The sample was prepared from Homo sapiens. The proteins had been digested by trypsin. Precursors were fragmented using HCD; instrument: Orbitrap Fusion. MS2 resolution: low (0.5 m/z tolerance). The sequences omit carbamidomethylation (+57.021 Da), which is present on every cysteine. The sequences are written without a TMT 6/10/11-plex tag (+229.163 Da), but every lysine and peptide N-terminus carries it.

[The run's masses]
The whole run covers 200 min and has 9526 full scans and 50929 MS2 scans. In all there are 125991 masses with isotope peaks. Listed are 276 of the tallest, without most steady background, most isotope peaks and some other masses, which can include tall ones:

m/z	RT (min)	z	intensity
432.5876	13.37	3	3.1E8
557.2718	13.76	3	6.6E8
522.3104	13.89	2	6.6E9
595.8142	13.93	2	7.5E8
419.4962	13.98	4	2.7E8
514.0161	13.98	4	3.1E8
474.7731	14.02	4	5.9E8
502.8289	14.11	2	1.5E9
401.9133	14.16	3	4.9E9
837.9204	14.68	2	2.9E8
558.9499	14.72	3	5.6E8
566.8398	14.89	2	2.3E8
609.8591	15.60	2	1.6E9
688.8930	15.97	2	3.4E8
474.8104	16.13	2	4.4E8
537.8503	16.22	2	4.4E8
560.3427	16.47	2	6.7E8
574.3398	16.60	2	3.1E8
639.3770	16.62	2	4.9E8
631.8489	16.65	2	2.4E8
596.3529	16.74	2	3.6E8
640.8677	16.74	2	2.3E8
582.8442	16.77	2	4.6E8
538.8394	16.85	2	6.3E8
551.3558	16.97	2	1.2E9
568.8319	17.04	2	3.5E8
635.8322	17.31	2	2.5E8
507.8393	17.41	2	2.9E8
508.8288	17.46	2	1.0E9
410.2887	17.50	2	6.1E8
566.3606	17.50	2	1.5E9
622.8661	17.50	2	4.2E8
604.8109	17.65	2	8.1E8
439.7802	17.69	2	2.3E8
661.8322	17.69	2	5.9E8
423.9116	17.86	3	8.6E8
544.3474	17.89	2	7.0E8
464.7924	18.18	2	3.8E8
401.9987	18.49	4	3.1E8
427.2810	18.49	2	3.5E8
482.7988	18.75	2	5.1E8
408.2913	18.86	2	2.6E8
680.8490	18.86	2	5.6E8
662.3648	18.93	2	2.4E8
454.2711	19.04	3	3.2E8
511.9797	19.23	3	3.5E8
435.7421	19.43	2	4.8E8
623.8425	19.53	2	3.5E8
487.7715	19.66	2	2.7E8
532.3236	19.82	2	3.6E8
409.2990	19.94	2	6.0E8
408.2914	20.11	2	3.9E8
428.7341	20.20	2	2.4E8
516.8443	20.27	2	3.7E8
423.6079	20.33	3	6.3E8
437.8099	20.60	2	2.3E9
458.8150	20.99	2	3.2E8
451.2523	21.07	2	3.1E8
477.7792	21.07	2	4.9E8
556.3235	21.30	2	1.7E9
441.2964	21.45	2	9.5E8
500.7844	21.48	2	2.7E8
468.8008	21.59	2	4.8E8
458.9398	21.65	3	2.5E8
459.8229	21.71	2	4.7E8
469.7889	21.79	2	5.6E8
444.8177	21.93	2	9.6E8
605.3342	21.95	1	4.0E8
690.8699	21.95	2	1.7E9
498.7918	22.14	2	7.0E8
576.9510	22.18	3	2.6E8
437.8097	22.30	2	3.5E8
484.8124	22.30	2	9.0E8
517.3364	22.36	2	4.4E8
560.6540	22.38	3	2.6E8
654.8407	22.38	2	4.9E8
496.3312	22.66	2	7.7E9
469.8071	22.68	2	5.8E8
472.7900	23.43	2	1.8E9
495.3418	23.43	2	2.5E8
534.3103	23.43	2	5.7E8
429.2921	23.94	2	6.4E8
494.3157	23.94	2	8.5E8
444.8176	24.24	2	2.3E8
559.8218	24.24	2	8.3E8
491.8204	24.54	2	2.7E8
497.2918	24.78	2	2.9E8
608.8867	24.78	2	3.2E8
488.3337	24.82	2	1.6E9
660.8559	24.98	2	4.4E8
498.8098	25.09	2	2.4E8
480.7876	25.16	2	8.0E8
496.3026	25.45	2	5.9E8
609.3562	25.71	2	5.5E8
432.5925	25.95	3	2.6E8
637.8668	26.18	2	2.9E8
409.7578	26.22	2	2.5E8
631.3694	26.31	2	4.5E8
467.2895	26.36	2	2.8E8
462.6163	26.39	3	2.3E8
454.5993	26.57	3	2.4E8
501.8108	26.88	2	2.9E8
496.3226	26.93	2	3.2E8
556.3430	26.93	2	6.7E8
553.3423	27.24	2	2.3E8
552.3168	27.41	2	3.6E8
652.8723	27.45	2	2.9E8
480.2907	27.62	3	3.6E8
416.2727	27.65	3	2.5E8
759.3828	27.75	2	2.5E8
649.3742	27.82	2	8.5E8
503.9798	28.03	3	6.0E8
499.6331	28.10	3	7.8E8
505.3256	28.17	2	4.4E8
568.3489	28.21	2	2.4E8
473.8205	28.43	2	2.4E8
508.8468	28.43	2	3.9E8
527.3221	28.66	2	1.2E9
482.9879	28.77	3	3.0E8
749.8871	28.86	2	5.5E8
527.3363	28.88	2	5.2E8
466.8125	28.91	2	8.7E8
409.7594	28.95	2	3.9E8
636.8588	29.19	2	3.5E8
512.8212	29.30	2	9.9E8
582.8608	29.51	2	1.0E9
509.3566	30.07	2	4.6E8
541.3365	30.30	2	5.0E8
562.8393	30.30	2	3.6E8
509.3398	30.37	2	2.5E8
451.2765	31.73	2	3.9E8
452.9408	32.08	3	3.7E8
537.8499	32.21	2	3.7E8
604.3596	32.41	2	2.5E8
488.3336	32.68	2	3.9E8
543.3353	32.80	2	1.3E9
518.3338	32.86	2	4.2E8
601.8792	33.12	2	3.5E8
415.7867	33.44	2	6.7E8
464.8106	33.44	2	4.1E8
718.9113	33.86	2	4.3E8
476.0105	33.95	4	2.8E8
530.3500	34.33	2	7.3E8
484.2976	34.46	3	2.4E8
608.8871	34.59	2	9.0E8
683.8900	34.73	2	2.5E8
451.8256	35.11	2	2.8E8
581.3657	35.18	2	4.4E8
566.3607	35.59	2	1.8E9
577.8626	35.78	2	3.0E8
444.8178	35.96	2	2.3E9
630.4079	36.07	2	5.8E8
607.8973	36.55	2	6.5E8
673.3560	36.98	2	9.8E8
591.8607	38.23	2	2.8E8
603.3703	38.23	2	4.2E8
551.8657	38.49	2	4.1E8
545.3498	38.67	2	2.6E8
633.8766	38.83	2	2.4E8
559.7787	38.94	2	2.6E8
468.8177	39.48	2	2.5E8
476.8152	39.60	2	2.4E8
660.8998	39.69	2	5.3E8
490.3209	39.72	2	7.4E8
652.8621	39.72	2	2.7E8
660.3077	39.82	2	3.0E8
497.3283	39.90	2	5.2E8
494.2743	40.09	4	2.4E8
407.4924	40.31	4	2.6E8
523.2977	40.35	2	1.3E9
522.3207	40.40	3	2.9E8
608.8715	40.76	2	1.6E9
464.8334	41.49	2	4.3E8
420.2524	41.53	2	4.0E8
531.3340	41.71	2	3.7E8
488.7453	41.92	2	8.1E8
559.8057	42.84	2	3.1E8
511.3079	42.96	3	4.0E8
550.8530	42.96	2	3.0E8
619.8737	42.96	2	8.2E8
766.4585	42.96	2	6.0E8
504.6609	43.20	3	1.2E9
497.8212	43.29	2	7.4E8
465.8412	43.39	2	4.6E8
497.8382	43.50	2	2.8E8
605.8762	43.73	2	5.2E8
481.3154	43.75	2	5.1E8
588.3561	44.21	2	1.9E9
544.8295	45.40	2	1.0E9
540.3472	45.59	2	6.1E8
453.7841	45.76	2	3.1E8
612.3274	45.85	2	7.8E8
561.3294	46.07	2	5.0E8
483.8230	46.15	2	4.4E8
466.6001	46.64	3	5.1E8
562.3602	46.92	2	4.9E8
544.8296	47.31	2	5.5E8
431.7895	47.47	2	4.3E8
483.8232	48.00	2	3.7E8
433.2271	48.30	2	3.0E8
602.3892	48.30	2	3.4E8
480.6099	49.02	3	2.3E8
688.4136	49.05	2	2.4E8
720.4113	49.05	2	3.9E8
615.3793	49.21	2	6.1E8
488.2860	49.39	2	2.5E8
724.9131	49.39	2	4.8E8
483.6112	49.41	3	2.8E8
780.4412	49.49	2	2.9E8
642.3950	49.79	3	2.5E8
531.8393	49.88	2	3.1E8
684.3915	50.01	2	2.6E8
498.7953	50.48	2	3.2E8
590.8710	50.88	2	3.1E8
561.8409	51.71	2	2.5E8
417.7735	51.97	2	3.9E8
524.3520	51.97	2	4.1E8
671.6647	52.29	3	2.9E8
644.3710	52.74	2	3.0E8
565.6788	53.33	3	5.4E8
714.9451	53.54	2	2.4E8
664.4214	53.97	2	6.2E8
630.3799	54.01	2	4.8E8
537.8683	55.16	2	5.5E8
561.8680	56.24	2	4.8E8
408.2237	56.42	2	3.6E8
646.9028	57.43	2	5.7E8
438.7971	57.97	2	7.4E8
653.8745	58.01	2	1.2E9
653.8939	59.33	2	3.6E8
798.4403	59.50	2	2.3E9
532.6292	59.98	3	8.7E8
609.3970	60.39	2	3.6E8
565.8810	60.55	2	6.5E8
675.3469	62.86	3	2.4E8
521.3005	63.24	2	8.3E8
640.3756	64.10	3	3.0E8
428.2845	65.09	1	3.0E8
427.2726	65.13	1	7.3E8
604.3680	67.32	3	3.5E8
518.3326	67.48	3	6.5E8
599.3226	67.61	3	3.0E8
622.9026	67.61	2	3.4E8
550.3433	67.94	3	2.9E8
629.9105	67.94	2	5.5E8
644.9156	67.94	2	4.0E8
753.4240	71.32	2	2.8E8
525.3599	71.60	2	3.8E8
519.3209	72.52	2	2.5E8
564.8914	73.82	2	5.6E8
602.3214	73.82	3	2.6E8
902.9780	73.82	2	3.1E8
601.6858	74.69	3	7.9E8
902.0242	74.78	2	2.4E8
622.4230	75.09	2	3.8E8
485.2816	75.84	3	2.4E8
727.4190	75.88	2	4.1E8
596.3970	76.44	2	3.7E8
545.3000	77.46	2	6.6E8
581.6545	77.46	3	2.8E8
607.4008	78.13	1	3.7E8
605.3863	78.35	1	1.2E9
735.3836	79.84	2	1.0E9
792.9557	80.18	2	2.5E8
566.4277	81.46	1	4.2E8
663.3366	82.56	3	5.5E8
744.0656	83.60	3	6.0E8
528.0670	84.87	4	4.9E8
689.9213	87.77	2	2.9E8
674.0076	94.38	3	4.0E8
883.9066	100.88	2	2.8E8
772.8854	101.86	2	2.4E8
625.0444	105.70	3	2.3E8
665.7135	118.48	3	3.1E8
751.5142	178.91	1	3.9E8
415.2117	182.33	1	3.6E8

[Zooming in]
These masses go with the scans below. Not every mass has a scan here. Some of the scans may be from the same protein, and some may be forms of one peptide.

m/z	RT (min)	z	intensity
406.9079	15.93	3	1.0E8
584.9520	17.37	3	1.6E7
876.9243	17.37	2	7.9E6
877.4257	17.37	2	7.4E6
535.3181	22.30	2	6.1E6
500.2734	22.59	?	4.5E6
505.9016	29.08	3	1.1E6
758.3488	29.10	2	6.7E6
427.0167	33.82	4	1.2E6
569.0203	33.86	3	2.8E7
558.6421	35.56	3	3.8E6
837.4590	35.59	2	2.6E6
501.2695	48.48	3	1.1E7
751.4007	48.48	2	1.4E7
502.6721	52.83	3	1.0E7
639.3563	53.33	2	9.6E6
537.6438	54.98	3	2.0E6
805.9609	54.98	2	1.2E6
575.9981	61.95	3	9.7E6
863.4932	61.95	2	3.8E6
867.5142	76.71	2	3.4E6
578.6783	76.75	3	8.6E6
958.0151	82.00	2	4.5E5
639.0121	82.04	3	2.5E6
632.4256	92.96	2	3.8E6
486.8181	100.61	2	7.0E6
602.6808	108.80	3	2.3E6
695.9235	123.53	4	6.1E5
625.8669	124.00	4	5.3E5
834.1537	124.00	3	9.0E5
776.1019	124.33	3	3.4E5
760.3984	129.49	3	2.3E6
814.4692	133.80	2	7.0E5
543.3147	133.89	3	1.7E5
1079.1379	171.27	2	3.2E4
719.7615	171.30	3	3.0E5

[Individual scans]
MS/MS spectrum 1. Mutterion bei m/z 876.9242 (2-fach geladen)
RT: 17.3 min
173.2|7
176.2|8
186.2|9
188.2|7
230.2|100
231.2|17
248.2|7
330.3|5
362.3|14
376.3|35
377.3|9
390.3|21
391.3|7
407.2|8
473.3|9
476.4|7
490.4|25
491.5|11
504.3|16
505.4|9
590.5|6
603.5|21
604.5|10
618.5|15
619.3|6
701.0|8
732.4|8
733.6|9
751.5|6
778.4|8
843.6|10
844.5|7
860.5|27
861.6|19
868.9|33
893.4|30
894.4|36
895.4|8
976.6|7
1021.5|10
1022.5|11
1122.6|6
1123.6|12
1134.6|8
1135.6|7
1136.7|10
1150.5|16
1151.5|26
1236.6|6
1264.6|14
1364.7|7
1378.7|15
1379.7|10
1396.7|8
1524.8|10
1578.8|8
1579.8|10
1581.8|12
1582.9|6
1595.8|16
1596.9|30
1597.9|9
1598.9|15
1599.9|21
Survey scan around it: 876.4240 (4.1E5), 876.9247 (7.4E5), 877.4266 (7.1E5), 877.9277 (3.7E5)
Annotation: 376.3 (y1); 490.4 (y2); 603.5 (y3); 732.4 (y4); 860.5 (y5); 390.3 (b1); 504.3 (b2); 618.5 (b3); 778.4 (b4); 893.4 (b5); 1021.5 (b6); 1150.5 (b7); 473.3 (y2-NH3); 843.6 (y5-NH3); 362.3 (a1); 476.4 (a2); 590.5 (a3); 1122.6 (a7); 868.9 (prec-NH3++); 377.3 (y1 isotope); 391.3 (b1 isotope); 491.5 (y2 isotope); 604.5 (y3 isotope); 619.3 (b3 isotope); 861.6 (y5 isotope)
Matches:
- CNNCDQELNK [very high]
From: Nucleolar protein 11 (NOL11, Q9H8H0)

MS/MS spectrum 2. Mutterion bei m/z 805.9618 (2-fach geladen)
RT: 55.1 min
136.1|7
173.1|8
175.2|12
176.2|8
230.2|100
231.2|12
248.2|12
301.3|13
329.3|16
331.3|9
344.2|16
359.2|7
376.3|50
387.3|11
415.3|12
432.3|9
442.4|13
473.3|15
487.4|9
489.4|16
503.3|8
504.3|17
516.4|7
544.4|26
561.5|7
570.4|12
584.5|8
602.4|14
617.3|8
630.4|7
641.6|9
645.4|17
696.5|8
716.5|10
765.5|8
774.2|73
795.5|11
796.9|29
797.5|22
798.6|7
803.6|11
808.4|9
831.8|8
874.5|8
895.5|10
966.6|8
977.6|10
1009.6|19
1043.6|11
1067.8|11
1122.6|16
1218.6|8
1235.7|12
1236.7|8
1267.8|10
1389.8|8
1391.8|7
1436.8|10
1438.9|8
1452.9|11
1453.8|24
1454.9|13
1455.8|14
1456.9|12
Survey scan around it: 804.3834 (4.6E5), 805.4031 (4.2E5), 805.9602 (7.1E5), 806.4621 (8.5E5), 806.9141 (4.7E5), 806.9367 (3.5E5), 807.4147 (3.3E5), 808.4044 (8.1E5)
Annotation: 376.3 (y1); 489.4 (y2); 602.4 (y3); 716.5 (y4); 803.6 (y5); 966.6 (y6); 1067.8 (y7); 1267.8 (y9); 344.2 (b1); 415.3 (b2); 544.4 (b3); 645.4 (b4); 808.4 (b5); 895.5 (b6); 1009.6 (b7); 1122.6 (b8); 1235.7 (b9); 359.2 (y1-NH3); 584.5 (y3-H2O); 1218.6 (b9-NH3); 387.3 (a2); 516.4 (a3); 617.3 (a4); 796.9 (prec-H2O++); 136.1 (Imm-Y); 1236.7 (b9 isotope)
Matches:
- NAETYSNLIK [very high]
From: Leucine-rich PPR motif-containing protein, mitochondrial (LRPPRC, P42704)

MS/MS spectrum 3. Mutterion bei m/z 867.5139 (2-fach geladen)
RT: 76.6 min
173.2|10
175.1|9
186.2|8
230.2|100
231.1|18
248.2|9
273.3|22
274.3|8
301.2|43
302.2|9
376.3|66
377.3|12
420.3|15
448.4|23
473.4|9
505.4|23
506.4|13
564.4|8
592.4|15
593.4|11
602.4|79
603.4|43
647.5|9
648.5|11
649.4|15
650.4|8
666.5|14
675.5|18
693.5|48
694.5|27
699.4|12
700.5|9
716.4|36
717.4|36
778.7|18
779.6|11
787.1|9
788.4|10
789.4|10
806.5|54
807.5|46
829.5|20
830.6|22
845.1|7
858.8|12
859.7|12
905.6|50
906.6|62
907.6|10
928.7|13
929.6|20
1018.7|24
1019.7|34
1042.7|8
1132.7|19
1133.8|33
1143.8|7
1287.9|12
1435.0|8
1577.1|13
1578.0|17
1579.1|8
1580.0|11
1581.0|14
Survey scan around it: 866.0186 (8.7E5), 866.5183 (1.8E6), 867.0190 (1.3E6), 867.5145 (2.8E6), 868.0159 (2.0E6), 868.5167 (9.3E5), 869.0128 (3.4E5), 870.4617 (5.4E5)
Annotation: 376.3 (y1); 602.4 (y3); 716.4 (y4); 829.5 (y5); 928.7 (y6); 301.2 (b1); 448.4 (b2); 592.4 (b4); 693.5 (b5); 806.5 (b6); 905.6 (b7); 1018.7 (b8); 1132.7 (b9); 699.4 (y4-NH3); 675.5 (b5-H2O); 788.4 (b6-H2O); 273.3 (a1); 420.3 (a2); 564.4 (a4); 505.4 (b3 or y2); 858.8 (prec-H2O++); 377.3 (y1 isotope); 694.5 (b5 isotope)
Matches:
- AFGSTIVINPEK [very high]
From: Cullin-4B (CUL4B, Q13620)

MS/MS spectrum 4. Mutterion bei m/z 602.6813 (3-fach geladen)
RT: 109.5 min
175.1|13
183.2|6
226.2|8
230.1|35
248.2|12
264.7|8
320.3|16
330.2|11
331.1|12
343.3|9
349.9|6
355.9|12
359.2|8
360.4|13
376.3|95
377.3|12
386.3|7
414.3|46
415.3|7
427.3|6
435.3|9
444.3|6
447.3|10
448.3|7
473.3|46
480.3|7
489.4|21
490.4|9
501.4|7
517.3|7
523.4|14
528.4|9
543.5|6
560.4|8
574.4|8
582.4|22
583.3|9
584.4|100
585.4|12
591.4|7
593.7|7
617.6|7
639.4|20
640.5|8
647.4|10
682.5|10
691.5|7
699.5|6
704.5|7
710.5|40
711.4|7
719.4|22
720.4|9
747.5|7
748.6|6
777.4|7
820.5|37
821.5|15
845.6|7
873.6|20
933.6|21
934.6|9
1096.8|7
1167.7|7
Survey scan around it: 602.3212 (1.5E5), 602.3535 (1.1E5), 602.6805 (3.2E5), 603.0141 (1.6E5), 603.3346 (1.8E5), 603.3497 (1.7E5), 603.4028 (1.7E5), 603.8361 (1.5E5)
Annotation: 175.1 (y1); 435.3 (y3); 582.4 (y4); 719.4 (y5); 820.5 (y6); 933.6 (y7); 1167.7 (y9); 584.4 (y9++); 343.3 (b1); 414.3 (b2); 639.4 (b4); 320.3 (b4++); 710.5 (b5); 355.9 (b5++); 873.6 (b6); 386.3 (a2); 682.5 (a5); 360.4 (y5++ or y8-H2O+++); 415.3 (b2 isotope); 583.3 (y4 isotope); 640.5 (b4 isotope); 711.4 (b5 isotope); 720.4 (y5 isotope); 821.5 (y6 isotope); 934.6 (y7 isotope)
Matches:
- LAPQAYLTHFFLR [very high]
From: TLC domain-containing protein 1 (TLCD1, Q96CP7)

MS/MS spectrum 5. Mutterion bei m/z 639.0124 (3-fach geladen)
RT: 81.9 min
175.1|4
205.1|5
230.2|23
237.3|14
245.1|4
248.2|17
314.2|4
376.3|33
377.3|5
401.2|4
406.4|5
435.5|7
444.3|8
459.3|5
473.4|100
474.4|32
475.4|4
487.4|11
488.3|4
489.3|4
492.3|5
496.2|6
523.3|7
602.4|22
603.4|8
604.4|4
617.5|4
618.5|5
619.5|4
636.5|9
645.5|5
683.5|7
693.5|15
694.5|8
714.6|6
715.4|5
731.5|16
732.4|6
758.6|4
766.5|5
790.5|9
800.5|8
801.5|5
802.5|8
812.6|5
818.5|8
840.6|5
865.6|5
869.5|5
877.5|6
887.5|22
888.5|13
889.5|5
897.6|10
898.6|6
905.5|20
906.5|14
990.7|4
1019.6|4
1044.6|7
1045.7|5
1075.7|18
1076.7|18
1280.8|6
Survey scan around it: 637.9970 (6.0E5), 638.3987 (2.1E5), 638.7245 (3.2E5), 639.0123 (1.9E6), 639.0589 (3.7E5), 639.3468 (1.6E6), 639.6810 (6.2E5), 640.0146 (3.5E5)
Annotation: 376.3 (y1); 473.4 (y2); 237.3 (y2++); 636.5 (y3); 693.5 (y4); 840.6 (y5); 897.6 (y6); 487.4 (b3); 602.4 (b4); 731.5 (b5); 818.5 (b6); 905.5 (b7); 1075.7 (b9); 618.5 (y3-H2O); 800.5 (b6-H2O); 887.5 (b7-H2O); 444.3 (b7-H2O++); 790.5 (a6); 377.3 (y1 isotope); 474.4 (y2 isotope); 488.3 (b3 isotope); 603.4 (b4 isotope); 694.5 (y4 isotope); 732.4 (b5 isotope); 801.5 (b6-H2O isotope); 888.5 (b7-H2O isotope); 898.6 (y6 isotope); 906.5 (b7 isotope)
Matches:
- GSLDESSLGFGYPK [very high]
From: TNF receptor-associated factor 4 (TRAF4, Q9BUZ4)

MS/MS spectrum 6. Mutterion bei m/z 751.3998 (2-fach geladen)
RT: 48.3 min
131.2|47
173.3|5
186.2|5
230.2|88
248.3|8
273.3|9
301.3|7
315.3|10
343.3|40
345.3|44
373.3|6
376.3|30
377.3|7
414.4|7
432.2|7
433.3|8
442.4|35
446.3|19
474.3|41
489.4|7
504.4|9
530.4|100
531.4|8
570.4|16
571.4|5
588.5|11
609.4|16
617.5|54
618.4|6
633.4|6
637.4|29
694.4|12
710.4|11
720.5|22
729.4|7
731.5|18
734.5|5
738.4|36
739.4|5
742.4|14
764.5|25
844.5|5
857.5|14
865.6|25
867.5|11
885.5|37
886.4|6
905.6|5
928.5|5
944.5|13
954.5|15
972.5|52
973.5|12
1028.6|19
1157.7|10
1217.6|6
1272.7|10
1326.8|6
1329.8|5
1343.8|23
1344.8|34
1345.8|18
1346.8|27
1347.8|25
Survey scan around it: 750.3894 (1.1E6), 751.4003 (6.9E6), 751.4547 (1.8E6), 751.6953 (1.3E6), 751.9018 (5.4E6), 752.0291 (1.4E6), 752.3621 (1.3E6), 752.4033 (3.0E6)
Annotation: 376.3 (y1); 530.4 (y3); 617.5 (y4); 764.5 (y5); 865.6 (y6); 1028.6 (y7); 1157.7 (y8); 345.3 (b1); 474.3 (b2); 637.4 (b3); 738.4 (b4); 885.5 (b5); 972.5 (b6); 570.4 (y8-H2O++); 720.5 (b4-H2O); 867.5 (b5-H2O); 954.5 (b6-H2O); 446.3 (a2); 609.4 (a3); 710.4 (a4); 857.5 (a5); 944.5 (a6); 433.3 (y2 or y6++); 742.4 (prec-H2O++); 377.3 (y1 isotope); 531.4 (y3 isotope); 618.4 (y4 isotope); 739.4 (b4 isotope); 886.4 (b5 isotope); 973.5 (b6 isotope)
Matches:
- DEYTFSPGK [very high]
From: DNA topoisomerase 2-beta (TOP2B, Q02880)

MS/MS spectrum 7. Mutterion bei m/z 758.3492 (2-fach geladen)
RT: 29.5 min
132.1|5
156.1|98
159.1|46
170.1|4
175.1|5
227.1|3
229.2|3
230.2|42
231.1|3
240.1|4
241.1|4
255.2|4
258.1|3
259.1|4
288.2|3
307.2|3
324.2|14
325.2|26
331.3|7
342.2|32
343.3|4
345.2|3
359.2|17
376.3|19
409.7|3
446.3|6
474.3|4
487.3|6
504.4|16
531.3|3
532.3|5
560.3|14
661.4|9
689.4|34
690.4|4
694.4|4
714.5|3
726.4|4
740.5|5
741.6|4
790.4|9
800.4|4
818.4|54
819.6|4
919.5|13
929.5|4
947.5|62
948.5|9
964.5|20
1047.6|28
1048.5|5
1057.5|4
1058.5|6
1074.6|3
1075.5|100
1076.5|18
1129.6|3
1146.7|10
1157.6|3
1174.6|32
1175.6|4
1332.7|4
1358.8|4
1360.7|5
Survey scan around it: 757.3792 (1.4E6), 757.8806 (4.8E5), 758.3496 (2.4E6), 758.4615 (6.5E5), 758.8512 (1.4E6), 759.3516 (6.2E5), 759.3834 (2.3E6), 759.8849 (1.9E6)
Annotation: 156.1 (y1); 342.2 (y2); 359.2 (b1); 446.3 (b2); 560.3 (b3); 689.4 (b4); 818.4 (b5); 947.5 (b6); 1075.5 (b7); 1174.6 (b8); 1360.7 (b9); 324.2 (y2-H2O); 325.2 (y2-NH3); 800.4 (b5-H2O); 929.5 (b6-H2O); 1057.5 (b7-H2O); 1058.5 (b7-NH3); 331.3 (a1); 532.3 (a3); 661.4 (a4); 790.4 (a5); 919.5 (a6); 1047.6 (a7); 1146.7 (a8); 1332.7 (a9); 159.1 (Imm-W); 690.4 (b4 isotope); 948.5 (b6 isotope); 1076.5 (b7 isotope); 1175.6 (b8 isotope)
Matches:
- ESNEEEQVWH [very high]
From: Inorganic pyrophosphatase 2, mitochondrial (PPA2, Q9H2U2)

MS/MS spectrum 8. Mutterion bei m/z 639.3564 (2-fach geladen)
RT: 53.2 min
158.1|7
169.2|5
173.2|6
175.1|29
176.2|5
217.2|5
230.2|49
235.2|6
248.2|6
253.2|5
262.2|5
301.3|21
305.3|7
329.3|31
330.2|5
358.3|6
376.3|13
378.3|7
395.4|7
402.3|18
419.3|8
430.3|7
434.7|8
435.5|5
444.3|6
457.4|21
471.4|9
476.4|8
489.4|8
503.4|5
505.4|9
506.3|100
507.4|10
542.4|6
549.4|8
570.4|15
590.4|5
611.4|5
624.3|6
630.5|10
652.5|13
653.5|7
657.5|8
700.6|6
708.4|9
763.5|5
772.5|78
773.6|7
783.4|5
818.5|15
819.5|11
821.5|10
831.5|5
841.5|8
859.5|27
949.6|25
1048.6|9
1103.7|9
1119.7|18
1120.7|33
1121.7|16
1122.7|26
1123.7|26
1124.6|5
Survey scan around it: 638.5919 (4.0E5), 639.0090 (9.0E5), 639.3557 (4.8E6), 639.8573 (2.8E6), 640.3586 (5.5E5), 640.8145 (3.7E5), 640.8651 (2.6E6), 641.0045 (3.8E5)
Annotation: 175.1 (y1); 419.3 (y3); 506.3 (y4); 708.4 (y6); 821.5 (y7); 949.6 (y8); 329.3 (b1); 457.4 (b2); 570.4 (b3); 657.5 (b4); 772.5 (b5); 859.5 (b6); 1103.7 (b8); 158.1 (y1-NH3); 305.3 (y2-NH3); 489.4 (y4-NH3); 841.5 (b6-H2O); 301.3 (a1); 542.4 (a3); 831.5 (a6); 402.3 (y3-NH3 or y7-H2O++); 630.5 (prec-H2O++); 507.4 (y4 isotope); 773.6 (b5 isotope)
Matches:
- VQISDSPFR [very high]
From: Inorganic pyrophosphatase 2, mitochondrial (PPA2, Q9H2U2)

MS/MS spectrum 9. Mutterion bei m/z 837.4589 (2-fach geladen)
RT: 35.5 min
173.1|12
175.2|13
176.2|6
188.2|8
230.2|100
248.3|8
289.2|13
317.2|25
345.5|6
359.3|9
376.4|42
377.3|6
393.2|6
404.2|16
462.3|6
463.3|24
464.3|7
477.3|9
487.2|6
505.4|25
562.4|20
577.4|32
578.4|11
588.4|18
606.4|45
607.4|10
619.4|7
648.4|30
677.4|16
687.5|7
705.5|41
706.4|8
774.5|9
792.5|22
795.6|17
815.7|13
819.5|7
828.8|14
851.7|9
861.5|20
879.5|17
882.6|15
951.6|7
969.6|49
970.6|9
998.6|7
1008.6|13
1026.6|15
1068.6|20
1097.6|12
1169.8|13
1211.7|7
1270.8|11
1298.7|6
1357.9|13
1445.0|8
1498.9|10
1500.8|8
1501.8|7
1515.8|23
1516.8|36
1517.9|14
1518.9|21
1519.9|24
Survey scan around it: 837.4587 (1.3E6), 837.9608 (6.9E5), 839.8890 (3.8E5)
Annotation: 376.4 (y1); 463.3 (y2); 577.4 (y3); 648.4 (y4); 795.6 (y5); 882.6 (y6); 969.6 (y7); 1068.6 (y8); 1169.8 (y9); 1270.8 (y10); 1357.9 (y11); 317.2 (b1); 404.2 (b2); 505.4 (b3); 606.4 (b4); 705.5 (b5); 792.5 (b6); 879.5 (b7); 1026.6 (b8); 1097.6 (b9); 1211.7 (b10); 1298.7 (b11); 359.3 (y1-NH3); 951.6 (y7-H2O); 487.2 (b3-H2O); 588.4 (b4-H2O); 687.5 (b5-H2O); 774.5 (b6-H2O); 861.5 (b7-H2O); 1008.6 (b8-H2O); 289.2 (a1); 477.3 (a3); 677.4 (a5); 998.6 (a8); 828.8 (prec-H2O++); 377.3 (y1 isotope); 464.3 (y2 isotope); 578.4 (y3 isotope); 607.4 (b4 isotope); 706.4 (b5 isotope); 970.6 (y7 isotope)
Matches:
- SSTTVSSFANSK [very high]
From: Cullin-4B (CUL4B, Q13620)

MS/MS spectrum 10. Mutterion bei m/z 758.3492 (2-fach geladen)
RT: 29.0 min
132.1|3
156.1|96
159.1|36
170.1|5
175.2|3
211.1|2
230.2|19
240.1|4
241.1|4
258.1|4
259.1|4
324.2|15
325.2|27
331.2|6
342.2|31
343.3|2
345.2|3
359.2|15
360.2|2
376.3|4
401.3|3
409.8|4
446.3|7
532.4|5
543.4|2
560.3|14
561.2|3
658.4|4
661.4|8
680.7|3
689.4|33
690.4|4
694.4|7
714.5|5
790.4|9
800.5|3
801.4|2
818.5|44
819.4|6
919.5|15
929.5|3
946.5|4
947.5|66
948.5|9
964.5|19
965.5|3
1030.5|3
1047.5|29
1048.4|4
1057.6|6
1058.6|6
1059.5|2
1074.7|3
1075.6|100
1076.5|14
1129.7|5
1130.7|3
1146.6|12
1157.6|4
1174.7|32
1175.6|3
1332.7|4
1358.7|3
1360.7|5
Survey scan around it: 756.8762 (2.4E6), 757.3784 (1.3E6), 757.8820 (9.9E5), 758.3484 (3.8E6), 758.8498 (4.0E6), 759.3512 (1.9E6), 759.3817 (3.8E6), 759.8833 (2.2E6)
The same precursor as scan 7. Shared peaks include scan 7's b4, b5, b6, b7, b8, b9, y1 and y2.
Annotation: 156.1 (y1); 342.2 (y2); 359.2 (b1); 446.3 (b2); 560.3 (b3); 689.4 (b4); 818.5 (b5); 947.5 (b6); 1075.6 (b7); 1174.7 (b8); 1360.7 (b9); 324.2 (y2-H2O); 325.2 (y2-NH3); 543.4 (b3-NH3); 800.5 (b5-H2O); 929.5 (b6-H2O); 1057.6 (b7-H2O); 1058.6 (b7-NH3); 331.2 (a1); 532.4 (a3); 661.4 (a4); 790.4 (a5); 919.5 (a6); 1047.5 (a7); 1146.6 (a8); 1332.7 (a9); 159.1 (Imm-W); 360.2 (b1 isotope); 561.2 (b3 isotope); 690.4 (b4 isotope); 819.4 (b5 isotope); 948.5 (b6 isotope); 1059.5 (b7-NH3 isotope); 1076.5 (b7 isotope); 1175.6 (b8 isotope)
Matches:
- ESNEEEQVWH [very high]
From: Inorganic pyrophosphatase 2, mitochondrial (PPA2, Q9H2U2)

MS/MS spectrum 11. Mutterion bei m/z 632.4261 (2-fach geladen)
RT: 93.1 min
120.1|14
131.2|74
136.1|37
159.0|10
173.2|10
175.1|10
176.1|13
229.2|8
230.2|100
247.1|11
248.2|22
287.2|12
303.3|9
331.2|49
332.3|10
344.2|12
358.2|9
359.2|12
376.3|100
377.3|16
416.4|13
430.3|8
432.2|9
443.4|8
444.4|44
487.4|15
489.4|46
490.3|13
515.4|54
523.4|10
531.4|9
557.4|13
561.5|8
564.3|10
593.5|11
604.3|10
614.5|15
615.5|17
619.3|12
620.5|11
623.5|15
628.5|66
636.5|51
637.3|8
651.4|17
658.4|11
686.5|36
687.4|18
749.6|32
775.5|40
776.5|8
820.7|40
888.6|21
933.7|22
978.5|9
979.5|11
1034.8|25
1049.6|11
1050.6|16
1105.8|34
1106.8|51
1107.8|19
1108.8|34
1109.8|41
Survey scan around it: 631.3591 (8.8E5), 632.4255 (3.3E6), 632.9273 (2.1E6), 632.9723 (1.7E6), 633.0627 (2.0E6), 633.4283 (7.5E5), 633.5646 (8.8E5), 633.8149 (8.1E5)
Annotation: 376.3 (y1); 489.4 (y2); 636.5 (y3); 749.6 (y4); 820.7 (y5); 933.7 (y6); 331.2 (b1); 444.4 (b2); 515.4 (b3); 628.5 (b4); 775.5 (b5); 888.6 (b6); 303.3 (a1); 416.4 (a2); 487.4 (a3); 623.5 (prec-H2O++); 120.1 (Imm-F); 377.3 (y1 isotope); 490.3 (y2 isotope); 776.5 (b5 isotope)
Matches:
- TIAIFLK [very high]
From: Importin-9 (IPO9, Q96P70)

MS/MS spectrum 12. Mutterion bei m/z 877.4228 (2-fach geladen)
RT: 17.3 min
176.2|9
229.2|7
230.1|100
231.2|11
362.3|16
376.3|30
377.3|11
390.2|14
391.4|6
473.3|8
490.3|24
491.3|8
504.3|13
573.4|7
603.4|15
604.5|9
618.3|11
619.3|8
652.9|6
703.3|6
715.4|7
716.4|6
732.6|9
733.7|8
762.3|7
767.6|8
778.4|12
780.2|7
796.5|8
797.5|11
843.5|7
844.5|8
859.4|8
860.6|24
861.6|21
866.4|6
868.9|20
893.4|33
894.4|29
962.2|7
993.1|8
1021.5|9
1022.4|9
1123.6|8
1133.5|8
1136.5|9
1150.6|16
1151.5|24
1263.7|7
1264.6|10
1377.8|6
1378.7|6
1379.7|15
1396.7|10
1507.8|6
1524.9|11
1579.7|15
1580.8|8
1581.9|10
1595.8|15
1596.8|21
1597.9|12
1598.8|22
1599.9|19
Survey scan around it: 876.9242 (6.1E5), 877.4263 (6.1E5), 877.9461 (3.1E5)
Annotation: 376.3 (y1); 490.3 (y2); 603.4 (y3); 732.6 (y4); 860.6 (y5); 390.2 (b1); 504.3 (b2); 618.3 (b3); 778.4 (b4); 893.4 (b5); 1021.5 (b6); 1150.6 (b7); 1263.7 (b8); 473.3 (y2-NH3); 715.4 (y4-NH3); 843.5 (y5-NH3); 1133.5 (b7-NH3); 362.3 (a1); 377.3 (y1 isotope); 491.3 (y2 isotope)
Matches:
- CNNCDQELNK at M+1 [moderate]
- CNNCDQ[+0.9840]ELNK [very low]
- CNNCDQELN[+0.9840]K [very low]
A deamidated peptide is hard to tell from a heavier isotope of the unmodified one.
From: Nucleolar protein 11 (NOL11, Q9H8H0)

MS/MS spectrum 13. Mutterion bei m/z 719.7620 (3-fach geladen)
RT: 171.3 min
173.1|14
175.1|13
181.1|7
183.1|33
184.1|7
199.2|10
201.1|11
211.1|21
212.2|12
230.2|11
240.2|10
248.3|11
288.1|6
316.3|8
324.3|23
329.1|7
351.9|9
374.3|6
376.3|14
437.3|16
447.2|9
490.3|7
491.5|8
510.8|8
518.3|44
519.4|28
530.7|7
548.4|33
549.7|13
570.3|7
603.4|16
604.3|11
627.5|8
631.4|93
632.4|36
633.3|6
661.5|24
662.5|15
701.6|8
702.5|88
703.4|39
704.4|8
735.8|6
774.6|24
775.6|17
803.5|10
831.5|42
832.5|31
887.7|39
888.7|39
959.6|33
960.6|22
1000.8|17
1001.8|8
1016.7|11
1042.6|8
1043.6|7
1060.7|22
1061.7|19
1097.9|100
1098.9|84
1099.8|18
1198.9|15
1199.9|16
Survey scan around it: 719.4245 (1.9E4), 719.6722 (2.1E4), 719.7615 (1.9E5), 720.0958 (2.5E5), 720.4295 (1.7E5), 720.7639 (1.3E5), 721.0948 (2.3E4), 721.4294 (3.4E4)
Annotation: 175.1 (y1); 548.4 (y4); 661.5 (y5); 774.6 (y6); 887.7 (y7); 1000.8 (y8); 1097.9 (y9); 1198.9 (y10); 447.2 (b2); 518.3 (b3); 631.4 (b4); 316.3 (b4++); 702.5 (b5); 351.9 (b5++); 831.5 (b6); 959.6 (b7); 1060.7 (b8); 1042.6 (b8-H2O); 570.3 (b9-H2O++); 490.3 (a3); 603.4 (a4); 803.5 (a6); 632.4 (b4 isotope); 703.4 (b5 isotope); 960.6 (b7 isotope); 1001.8 (y8 isotope); 1043.6 (b8-H2O isotope); 1098.9 (y9 isotope)
Matches:
- CGAIAEQTPILLLFLLR [very high]
From: Leucine-rich PPR motif-containing protein, mitochondrial (LRPPRC, P42704)

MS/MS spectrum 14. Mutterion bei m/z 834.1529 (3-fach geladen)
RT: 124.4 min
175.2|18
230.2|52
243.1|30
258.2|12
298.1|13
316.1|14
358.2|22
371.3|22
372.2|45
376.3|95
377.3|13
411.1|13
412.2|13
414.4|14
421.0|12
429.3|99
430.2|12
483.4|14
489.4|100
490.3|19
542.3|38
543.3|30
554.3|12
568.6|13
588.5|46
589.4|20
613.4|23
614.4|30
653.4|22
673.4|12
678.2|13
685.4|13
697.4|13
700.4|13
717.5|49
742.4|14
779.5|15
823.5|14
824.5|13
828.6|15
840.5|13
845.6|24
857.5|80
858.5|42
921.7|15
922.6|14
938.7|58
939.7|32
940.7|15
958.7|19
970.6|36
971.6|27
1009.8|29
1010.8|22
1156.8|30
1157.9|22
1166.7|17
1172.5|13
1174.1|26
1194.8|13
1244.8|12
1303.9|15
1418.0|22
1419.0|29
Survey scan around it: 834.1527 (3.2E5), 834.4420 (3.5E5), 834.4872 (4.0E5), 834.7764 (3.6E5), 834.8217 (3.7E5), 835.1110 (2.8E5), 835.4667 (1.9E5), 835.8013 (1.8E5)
Annotation: 175.2 (y1); 371.3 (y3); 938.7 (y6); 1009.8 (y7); 1156.8 (y8); 1303.9 (y9); 1418.0 (y10); 358.2 (b1); 429.3 (b2); 614.4 (b4); 742.4 (b5); 857.5 (b6); 970.6 (b7); 921.7 (y6-NH3); 840.5 (b6-NH3); 430.2 (b2 isotope); 858.5 (b6 isotope); 939.7 (y6 isotope); 971.6 (b7 isotope); 1010.8 (y7 isotope); 1157.9 (y8 isotope)
Matches:
- QANAQDIINFFAPLKPVR [very high]
From: G-rich sequence factor 1 (GRSF1, Q12849)

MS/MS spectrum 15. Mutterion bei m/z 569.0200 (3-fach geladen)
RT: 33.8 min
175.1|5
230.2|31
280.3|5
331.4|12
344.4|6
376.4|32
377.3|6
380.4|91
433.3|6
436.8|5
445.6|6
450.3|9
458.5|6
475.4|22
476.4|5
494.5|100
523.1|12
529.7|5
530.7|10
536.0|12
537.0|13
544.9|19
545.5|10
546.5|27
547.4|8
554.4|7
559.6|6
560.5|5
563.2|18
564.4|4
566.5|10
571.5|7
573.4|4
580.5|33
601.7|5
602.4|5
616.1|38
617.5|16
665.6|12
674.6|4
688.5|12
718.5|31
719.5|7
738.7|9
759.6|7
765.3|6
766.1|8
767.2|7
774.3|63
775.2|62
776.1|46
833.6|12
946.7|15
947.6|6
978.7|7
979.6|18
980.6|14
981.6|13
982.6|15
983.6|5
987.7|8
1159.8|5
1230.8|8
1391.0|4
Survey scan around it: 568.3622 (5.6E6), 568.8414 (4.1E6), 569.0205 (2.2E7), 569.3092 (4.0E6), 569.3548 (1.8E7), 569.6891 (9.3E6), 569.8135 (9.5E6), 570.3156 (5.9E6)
Annotation: 376.4 (y1); 475.4 (y2); 546.5 (y3); 617.5 (y4); 718.5 (y5); 833.6 (y6); 946.7 (y7); 759.6 (b3); 380.4 (b3++); 436.8 (b4++); 987.7 (b5); 494.5 (b5++); 544.9 (b6++); 1159.8 (b7); 580.5 (b7++); 1230.8 (b8); 616.1 (b8++); 665.6 (b9++); 458.5 (y2-NH3); 536.0 (b6-H2O++); 571.5 (b7-H2O++); 563.2 (prec-H2O+++); 377.3 (y1 isotope); 476.4 (y2 isotope); 547.4 (y3 isotope); 719.5 (y5 isotope); 947.6 (y7 isotope)
Matches:
- KGDLDTAAVK [very high]
From: DNA topoisomerase 2-beta (TOP2B, Q02880)

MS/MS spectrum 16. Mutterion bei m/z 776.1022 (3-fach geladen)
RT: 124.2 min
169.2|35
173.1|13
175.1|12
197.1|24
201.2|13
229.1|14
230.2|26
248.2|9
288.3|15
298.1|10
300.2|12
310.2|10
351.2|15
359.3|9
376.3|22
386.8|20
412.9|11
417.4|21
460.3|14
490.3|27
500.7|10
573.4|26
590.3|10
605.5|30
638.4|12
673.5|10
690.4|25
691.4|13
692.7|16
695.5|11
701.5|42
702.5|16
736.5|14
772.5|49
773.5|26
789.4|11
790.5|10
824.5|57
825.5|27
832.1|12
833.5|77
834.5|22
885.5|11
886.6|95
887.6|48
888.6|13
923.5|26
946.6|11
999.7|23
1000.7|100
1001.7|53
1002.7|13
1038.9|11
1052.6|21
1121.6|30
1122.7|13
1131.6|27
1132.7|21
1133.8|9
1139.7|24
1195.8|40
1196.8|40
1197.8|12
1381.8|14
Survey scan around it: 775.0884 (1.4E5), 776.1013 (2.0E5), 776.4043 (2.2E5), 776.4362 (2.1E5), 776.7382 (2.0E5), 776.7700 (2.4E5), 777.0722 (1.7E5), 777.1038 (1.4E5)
Annotation: 175.1 (y1); 288.3 (y2); 417.4 (y3); 690.4 (y6); 789.4 (y7); 886.6 (y8); 999.7 (y9); 1195.8 (y11); 359.3 (b1); 460.3 (b2); 573.4 (b3); 701.5 (b4); 772.5 (b5); 885.5 (b6); 1000.7 (b7); 1131.6 (b8); 946.6 (b16-H2O++); 673.5 (y6-NH3 or a4); 691.4 (y6 isotope); 702.5 (b4 isotope); 773.5 (b5 isotope); 887.6 (y8 isotope); 1001.7 (b7 isotope); 1132.7 (b8 isotope)
Matches:
- ETLQALDMPVLPVTATEIR [very high]
From: Twinkle mtDNA helicase (TWNK, Q96RR1)

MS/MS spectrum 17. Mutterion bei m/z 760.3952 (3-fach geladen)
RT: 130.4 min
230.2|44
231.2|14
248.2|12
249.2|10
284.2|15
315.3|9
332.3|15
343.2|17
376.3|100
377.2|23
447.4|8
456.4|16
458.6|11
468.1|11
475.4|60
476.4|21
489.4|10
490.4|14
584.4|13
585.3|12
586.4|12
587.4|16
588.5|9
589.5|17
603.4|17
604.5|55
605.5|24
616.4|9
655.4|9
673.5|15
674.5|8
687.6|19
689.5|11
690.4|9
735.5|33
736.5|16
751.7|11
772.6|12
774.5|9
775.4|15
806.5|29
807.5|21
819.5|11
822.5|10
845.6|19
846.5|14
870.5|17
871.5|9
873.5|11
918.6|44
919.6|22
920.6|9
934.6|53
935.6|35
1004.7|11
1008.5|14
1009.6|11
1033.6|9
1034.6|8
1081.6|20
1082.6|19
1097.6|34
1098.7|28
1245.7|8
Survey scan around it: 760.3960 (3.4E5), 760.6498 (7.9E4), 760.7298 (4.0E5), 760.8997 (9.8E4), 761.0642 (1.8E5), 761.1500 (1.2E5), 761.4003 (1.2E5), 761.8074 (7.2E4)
Annotation: 376.3 (y1); 475.4 (y2); 604.5 (y3); 735.5 (y4); 806.5 (y5); 934.6 (y6); 343.2 (b1); 456.4 (b2); 603.4 (b3); 819.5 (b5); 1097.6 (b7); 587.4 (y3-NH3); 315.3 (a1); 673.5 (b9++ or y9++); 377.2 (y1 isotope); 476.4 (y2 isotope); 605.5 (y3 isotope); 736.5 (y4 isotope); 935.6 (y6 isotope); 1098.7 (b7 isotope)
Matches:
- LLM[+15.9949]SEDYFTQAMEVK [high]
From: Leucine-rich PPR motif-containing protein, mitochondrial (LRPPRC, P42704)

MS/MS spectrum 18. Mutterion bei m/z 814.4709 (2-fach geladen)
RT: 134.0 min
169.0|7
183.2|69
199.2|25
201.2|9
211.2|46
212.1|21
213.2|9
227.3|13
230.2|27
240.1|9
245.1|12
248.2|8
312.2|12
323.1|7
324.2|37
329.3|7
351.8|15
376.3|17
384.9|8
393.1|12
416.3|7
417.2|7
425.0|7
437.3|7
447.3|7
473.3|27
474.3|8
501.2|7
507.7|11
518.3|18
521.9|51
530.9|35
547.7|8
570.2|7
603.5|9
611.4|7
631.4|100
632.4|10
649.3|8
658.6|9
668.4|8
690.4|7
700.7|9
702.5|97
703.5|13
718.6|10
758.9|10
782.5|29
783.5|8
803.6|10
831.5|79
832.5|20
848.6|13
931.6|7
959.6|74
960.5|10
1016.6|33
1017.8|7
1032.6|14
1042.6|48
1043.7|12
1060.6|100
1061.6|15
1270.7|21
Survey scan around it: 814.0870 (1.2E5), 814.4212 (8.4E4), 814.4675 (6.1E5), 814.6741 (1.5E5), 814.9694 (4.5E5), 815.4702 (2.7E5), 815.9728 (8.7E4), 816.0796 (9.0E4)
Compared with scan 13, this peptide measures about 529.34 Da lighter. The peaks in common include scan 13's b2, b3, b4, b5, b6, b7 and b8.
Annotation: 447.3 (b2); 518.3 (b3); 631.4 (b4); 702.5 (b5); 831.5 (b6); 959.6 (b7); 1060.6 (b8); 1270.7 (b10); 227.3 (y2-H2O); 501.2 (b3-NH3); 1042.6 (b8-H2O); 931.6 (a7); 1032.6 (a8); 632.4 (b4 isotope); 703.5 (b5 isotope); 832.5 (b6 isotope); 960.5 (b7 isotope); 1043.7 (b8-H2O isotope); 1061.6 (b8 isotope)
Matches:
- CGAIAEQTPILLL [very high]
From: Leucine-rich PPR motif-containing protein, mitochondrial (LRPPRC, P42704)

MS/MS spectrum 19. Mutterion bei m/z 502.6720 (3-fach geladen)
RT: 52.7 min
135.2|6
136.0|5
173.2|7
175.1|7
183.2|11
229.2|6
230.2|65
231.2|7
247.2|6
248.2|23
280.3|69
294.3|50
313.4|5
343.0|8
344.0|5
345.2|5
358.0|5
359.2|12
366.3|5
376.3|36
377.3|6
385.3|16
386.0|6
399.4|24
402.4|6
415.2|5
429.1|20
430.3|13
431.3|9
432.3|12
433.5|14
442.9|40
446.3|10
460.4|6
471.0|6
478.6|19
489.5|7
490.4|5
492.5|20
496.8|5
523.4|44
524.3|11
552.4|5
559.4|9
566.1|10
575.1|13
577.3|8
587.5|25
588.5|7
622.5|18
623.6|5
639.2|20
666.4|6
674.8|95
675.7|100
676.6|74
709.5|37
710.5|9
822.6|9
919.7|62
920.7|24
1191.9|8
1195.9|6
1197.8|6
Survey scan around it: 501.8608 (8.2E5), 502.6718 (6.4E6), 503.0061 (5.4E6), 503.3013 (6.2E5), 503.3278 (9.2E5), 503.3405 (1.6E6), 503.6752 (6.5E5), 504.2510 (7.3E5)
Annotation: 376.3 (y1); 523.4 (y2); 622.5 (y3); 709.5 (y4); 822.6 (y5); 919.7 (y6); 460.4 (y6++); 587.5 (b1); 294.3 (b1++); 343.0 (b2++); 399.4 (b3++); 442.9 (b4++); 492.5 (b5++); 566.1 (b6++); 359.2 (y1-NH3); 559.4 (a1); 496.8 (prec-H2O+++); 377.3 (y1 isotope); 524.3 (y2 isotope); 588.5 (b1 isotope); 623.6 (y3 isotope); 710.5 (y4 isotope); 920.7 (y6 isotope)
Matches:
- KPLSVFK [very high]
From: Motile sperm domain-containing protein 2 (MOSPD2, Q8NHP6)

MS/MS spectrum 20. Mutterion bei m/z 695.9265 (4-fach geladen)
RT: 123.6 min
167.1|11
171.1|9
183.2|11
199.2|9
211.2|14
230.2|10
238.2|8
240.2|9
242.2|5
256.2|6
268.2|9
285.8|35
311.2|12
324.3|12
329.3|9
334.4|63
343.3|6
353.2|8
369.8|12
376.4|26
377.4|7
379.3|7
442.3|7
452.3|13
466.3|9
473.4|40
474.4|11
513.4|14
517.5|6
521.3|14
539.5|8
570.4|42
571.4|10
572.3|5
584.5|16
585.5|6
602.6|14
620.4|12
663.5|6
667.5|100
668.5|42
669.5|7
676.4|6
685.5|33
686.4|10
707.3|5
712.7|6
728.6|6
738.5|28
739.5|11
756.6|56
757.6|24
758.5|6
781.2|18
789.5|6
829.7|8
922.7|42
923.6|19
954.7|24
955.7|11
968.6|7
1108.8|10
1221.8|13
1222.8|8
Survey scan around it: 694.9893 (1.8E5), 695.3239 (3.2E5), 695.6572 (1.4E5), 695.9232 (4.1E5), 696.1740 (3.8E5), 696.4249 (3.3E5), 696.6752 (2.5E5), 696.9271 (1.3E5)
Annotation: 376.4 (y1); 473.4 (y2); 570.4 (y3); 285.8 (y3++); 667.5 (y4); 334.4 (y4++); 738.5 (y5); 369.8 (y5++); 922.7 (y7); 329.3 (b1); 442.3 (b2); 513.4 (b3); 584.5 (b4); 685.5 (b5); 343.3 (b5++); 756.6 (b6); 954.7 (b8); 1221.8 (b11); 728.6 (a6); 1108.8 (y9 or b10); 377.4 (y1 isotope); 474.4 (y2 isotope); 571.4 (y3 isotope); 585.5 (b4 isotope); 668.5 (y4 isotope); 686.4 (b5 isotope); 739.5 (y5 isotope); 757.6 (b6 isotope); 923.6 (y7 isotope); 955.7 (b8 isotope); 1222.8 (b11 isotope)
Matches:
- VLAATAPTPGIPILQSVPSAPPPK [high]
From: Protein capicua homolog (CIC, Q96RK0)

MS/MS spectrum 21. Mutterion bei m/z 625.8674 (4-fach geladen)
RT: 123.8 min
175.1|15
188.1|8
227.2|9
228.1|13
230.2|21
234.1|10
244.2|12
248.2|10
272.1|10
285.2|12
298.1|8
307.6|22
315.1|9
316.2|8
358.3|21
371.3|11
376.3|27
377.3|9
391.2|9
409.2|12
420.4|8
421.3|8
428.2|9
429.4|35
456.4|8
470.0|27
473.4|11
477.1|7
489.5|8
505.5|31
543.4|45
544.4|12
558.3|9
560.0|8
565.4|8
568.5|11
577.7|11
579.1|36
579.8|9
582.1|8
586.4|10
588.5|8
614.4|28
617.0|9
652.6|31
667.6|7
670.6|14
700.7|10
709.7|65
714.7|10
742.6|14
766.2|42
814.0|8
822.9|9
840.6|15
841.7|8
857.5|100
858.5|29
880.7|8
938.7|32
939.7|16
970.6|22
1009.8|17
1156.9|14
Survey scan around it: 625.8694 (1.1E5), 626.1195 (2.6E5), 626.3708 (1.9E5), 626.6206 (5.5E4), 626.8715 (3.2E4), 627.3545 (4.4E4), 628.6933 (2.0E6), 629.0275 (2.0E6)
The same neutral mass as scan 14, in a different charge state. Shared peaks include that scan's b5, b6, b7, y1, y3, y6, y7 and y8.
Annotation: 175.1 (y1); 371.3 (y3); 938.7 (y6); 470.0 (y6++); 1009.8 (y7); 505.5 (y7++); 1156.9 (y8); 579.1 (y8++); 652.6 (y9++); 709.7 (y10++); 766.2 (y11++); 822.9 (y12++); 358.3 (b1); 429.4 (b2); 543.4 (b3); 614.4 (b4); 742.6 (b5); 857.5 (b6); 970.6 (b7); 586.4 (a4); 544.4 (b3 isotope); 858.5 (b6 isotope); 939.7 (y6 isotope)
Matches:
- QANAQDIINFFAPLKPVR [very high]
From: G-rich sequence factor 1 (GRSF1, Q12849)

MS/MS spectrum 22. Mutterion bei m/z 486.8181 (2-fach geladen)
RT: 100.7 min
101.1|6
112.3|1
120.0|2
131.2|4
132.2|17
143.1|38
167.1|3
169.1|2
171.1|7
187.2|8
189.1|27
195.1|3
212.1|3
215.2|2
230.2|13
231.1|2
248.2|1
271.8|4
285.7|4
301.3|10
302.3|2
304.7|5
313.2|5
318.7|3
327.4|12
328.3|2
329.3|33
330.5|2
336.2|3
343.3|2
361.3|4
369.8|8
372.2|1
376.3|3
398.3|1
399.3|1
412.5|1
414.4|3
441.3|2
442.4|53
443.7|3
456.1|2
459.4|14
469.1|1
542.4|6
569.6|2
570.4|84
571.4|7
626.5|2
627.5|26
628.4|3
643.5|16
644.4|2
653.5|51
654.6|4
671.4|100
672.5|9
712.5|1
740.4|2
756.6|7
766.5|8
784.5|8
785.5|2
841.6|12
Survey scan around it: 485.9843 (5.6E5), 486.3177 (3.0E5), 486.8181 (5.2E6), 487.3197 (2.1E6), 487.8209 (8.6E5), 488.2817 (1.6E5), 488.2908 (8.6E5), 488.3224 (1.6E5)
Annotation: 132.2 (y1); 189.1 (y2); 329.3 (b1); 442.4 (b2); 570.4 (b3); 671.4 (b4); 784.5 (b5); 841.6 (b6); 171.1 (y2-H2O); 627.5 (y6-NH3); 653.5 (b4-H2O); 766.5 (b5-H2O); 301.3 (a1); 414.4 (a2); 542.4 (a3); 643.5 (a4); 756.6 (a5); 571.4 (b3 isotope); 628.4 (y6-NH3 isotope); 672.5 (b4 isotope); 785.5 (b5 isotope)
Matches:
- VLQTIGI [low]
- VLQTLGL [low]
Leucine and isoleucine cannot be told apart here.
From: Importin-9 (IPO9, Q96P70) (or a close relative)

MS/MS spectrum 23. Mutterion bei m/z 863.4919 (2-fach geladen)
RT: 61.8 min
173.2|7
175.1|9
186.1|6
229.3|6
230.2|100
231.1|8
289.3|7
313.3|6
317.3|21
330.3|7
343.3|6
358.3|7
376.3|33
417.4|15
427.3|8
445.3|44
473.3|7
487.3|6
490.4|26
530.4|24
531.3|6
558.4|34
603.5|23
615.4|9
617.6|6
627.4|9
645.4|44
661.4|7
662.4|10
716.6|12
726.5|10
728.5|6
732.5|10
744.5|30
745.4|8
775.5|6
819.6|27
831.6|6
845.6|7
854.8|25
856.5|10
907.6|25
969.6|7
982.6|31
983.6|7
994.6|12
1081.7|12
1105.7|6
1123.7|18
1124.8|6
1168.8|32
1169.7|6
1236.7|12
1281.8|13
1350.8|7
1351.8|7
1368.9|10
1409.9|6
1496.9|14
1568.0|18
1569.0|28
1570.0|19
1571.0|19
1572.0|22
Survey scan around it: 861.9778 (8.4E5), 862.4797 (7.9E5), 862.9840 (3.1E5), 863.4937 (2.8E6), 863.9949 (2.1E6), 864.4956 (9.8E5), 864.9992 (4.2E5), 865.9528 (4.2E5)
Annotation: 376.3 (y1); 490.4 (y2); 603.5 (y3); 732.5 (y4); 819.6 (y5); 982.6 (y6); 1081.7 (y7); 1168.8 (y8); 1281.8 (y9); 1409.9 (y10); 317.3 (b1); 445.3 (b2); 558.4 (b3); 645.4 (b4); 744.5 (b5); 907.6 (b6); 994.6 (b7); 1123.7 (b8); 1236.7 (b9); 1350.8 (b10); 358.3 (y1-H2O); 473.3 (y2-NH3); 427.3 (b2-H2O); 627.4 (b4-H2O); 726.5 (b5-H2O); 1105.7 (b8-H2O); 289.3 (a1); 417.4 (a2); 530.4 (a3); 617.6 (a4); 716.6 (a5); 854.8 (prec-H2O++); 745.4 (b5 isotope); 983.6 (y6 isotope); 1124.8 (b8 isotope); 1169.7 (y8 isotope); 1351.8 (b10 isotope)
Matches:
- SQISVYSELNK [very high]
From: Nucleolar protein 11 (NOL11, Q9H8H0)

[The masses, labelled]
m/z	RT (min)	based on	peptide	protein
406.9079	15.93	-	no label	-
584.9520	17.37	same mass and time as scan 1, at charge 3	CNNCDQELNK	NOL11
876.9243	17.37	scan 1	CNNCDQELNK	NOL11
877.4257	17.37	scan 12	CNNCDQELNK at M+1 (uncertain)	NOL11
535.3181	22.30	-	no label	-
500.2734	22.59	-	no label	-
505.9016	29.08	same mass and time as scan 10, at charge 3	ESNEEEQVWH	PPA2
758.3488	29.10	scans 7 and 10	ESNEEEQVWH	PPA2
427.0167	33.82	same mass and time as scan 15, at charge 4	KGDLDTAAVK	TOP2B
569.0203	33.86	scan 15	KGDLDTAAVK	TOP2B
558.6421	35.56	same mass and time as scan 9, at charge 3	SSTTVSSFANSK	CUL4B
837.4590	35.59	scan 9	SSTTVSSFANSK	CUL4B
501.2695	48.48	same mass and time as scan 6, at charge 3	DEYTFSPGK	TOP2B
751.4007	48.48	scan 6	DEYTFSPGK	TOP2B
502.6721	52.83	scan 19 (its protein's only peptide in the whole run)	KPLSVFK	MOSPD2 (rests on one peptide)
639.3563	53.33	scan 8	VQISDSPFR	PPA2
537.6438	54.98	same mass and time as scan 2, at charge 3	NAETYSNLIK	LRPPRC
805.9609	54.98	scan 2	NAETYSNLIK	LRPPRC
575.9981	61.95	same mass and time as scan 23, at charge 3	SQISVYSELNK	NOL11
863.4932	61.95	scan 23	SQISVYSELNK	NOL11
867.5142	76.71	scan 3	AFGSTIVINPEK	CUL4B
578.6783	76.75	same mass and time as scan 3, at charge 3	AFGSTIVINPEK	CUL4B
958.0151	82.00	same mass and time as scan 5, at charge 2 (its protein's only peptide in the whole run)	GSLDESSLGFGYPK	TRAF4 (rests on one peptide)
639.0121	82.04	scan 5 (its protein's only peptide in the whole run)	GSLDESSLGFGYPK	TRAF4 (rests on one peptide)
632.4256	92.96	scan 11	TIAIFLK	IPO9
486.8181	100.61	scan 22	VLQTIGI (I or L uncertain)	IPO9 (or a close relative)
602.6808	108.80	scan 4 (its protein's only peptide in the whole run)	LAPQAYLTHFFLR	TLCD1 (rests on one peptide)
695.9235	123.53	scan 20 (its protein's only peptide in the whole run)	VLAATAPTPGIPILQSVPSAPPPK	CIC (rests on one peptide)
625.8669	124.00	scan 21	QANAQDIINFFAPLKPVR	GRSF1
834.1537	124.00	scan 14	QANAQDIINFFAPLKPVR	GRSF1
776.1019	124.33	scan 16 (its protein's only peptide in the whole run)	ETLQALDMPVLPVTATEIR	TWNK (rests on one peptide)
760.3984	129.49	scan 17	LLM[+15.9949]SEDYFTQAMEVK	LRPPRC
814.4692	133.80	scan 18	CGAIAEQTPILLL	LRPPRC
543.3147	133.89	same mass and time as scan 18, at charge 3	CGAIAEQTPILLL	LRPPRC
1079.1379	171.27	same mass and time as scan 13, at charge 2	CGAIAEQTPILLLFLLR	LRPPRC
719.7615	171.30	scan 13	CGAIAEQTPILLLFLLR	LRPPRC

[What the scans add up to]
- Scans 1, 12 and 23: 2 peptides of Nucleolar protein 11 (NOL11, Q9H8H0). These scans cover residues 557-566 and 680-690 of its 719 residues.
- Scans 2, 13, 17 and 18: 4 peptides of Leucine-rich PPR motif-containing protein, mitochondrial (LRPPRC, P42704). These scans cover residues 1066-1090 and 1277-1293 of its 1394 residues.
- Scans 3 and 9: 2 peptides of Cullin-4B (CUL4B, Q13620). These scans cover residues 179-190 and 500-511 of its 913 residues.
- Scans 6 and 15: 2 peptides of DNA topoisomerase 2-beta (TOP2B, Q02880). These scans cover residues 1262-1271 and 1419-1427 of its 1626 residues.
- Scans 7, 8 and 10: 2 peptides of Inorganic pyrophosphatase 2, mitochondrial (PPA2, Q9H2U2). These scans cover residues 293-301 and 321-330 of its 334 residues.
- Scans 11 and 22: 2 peptides of Importin-9 (IPO9, Q96P70). These scans cover residues 609-615 and 1035-1041 of its 1041 residues. 1 of the peptides could also come from a close relative.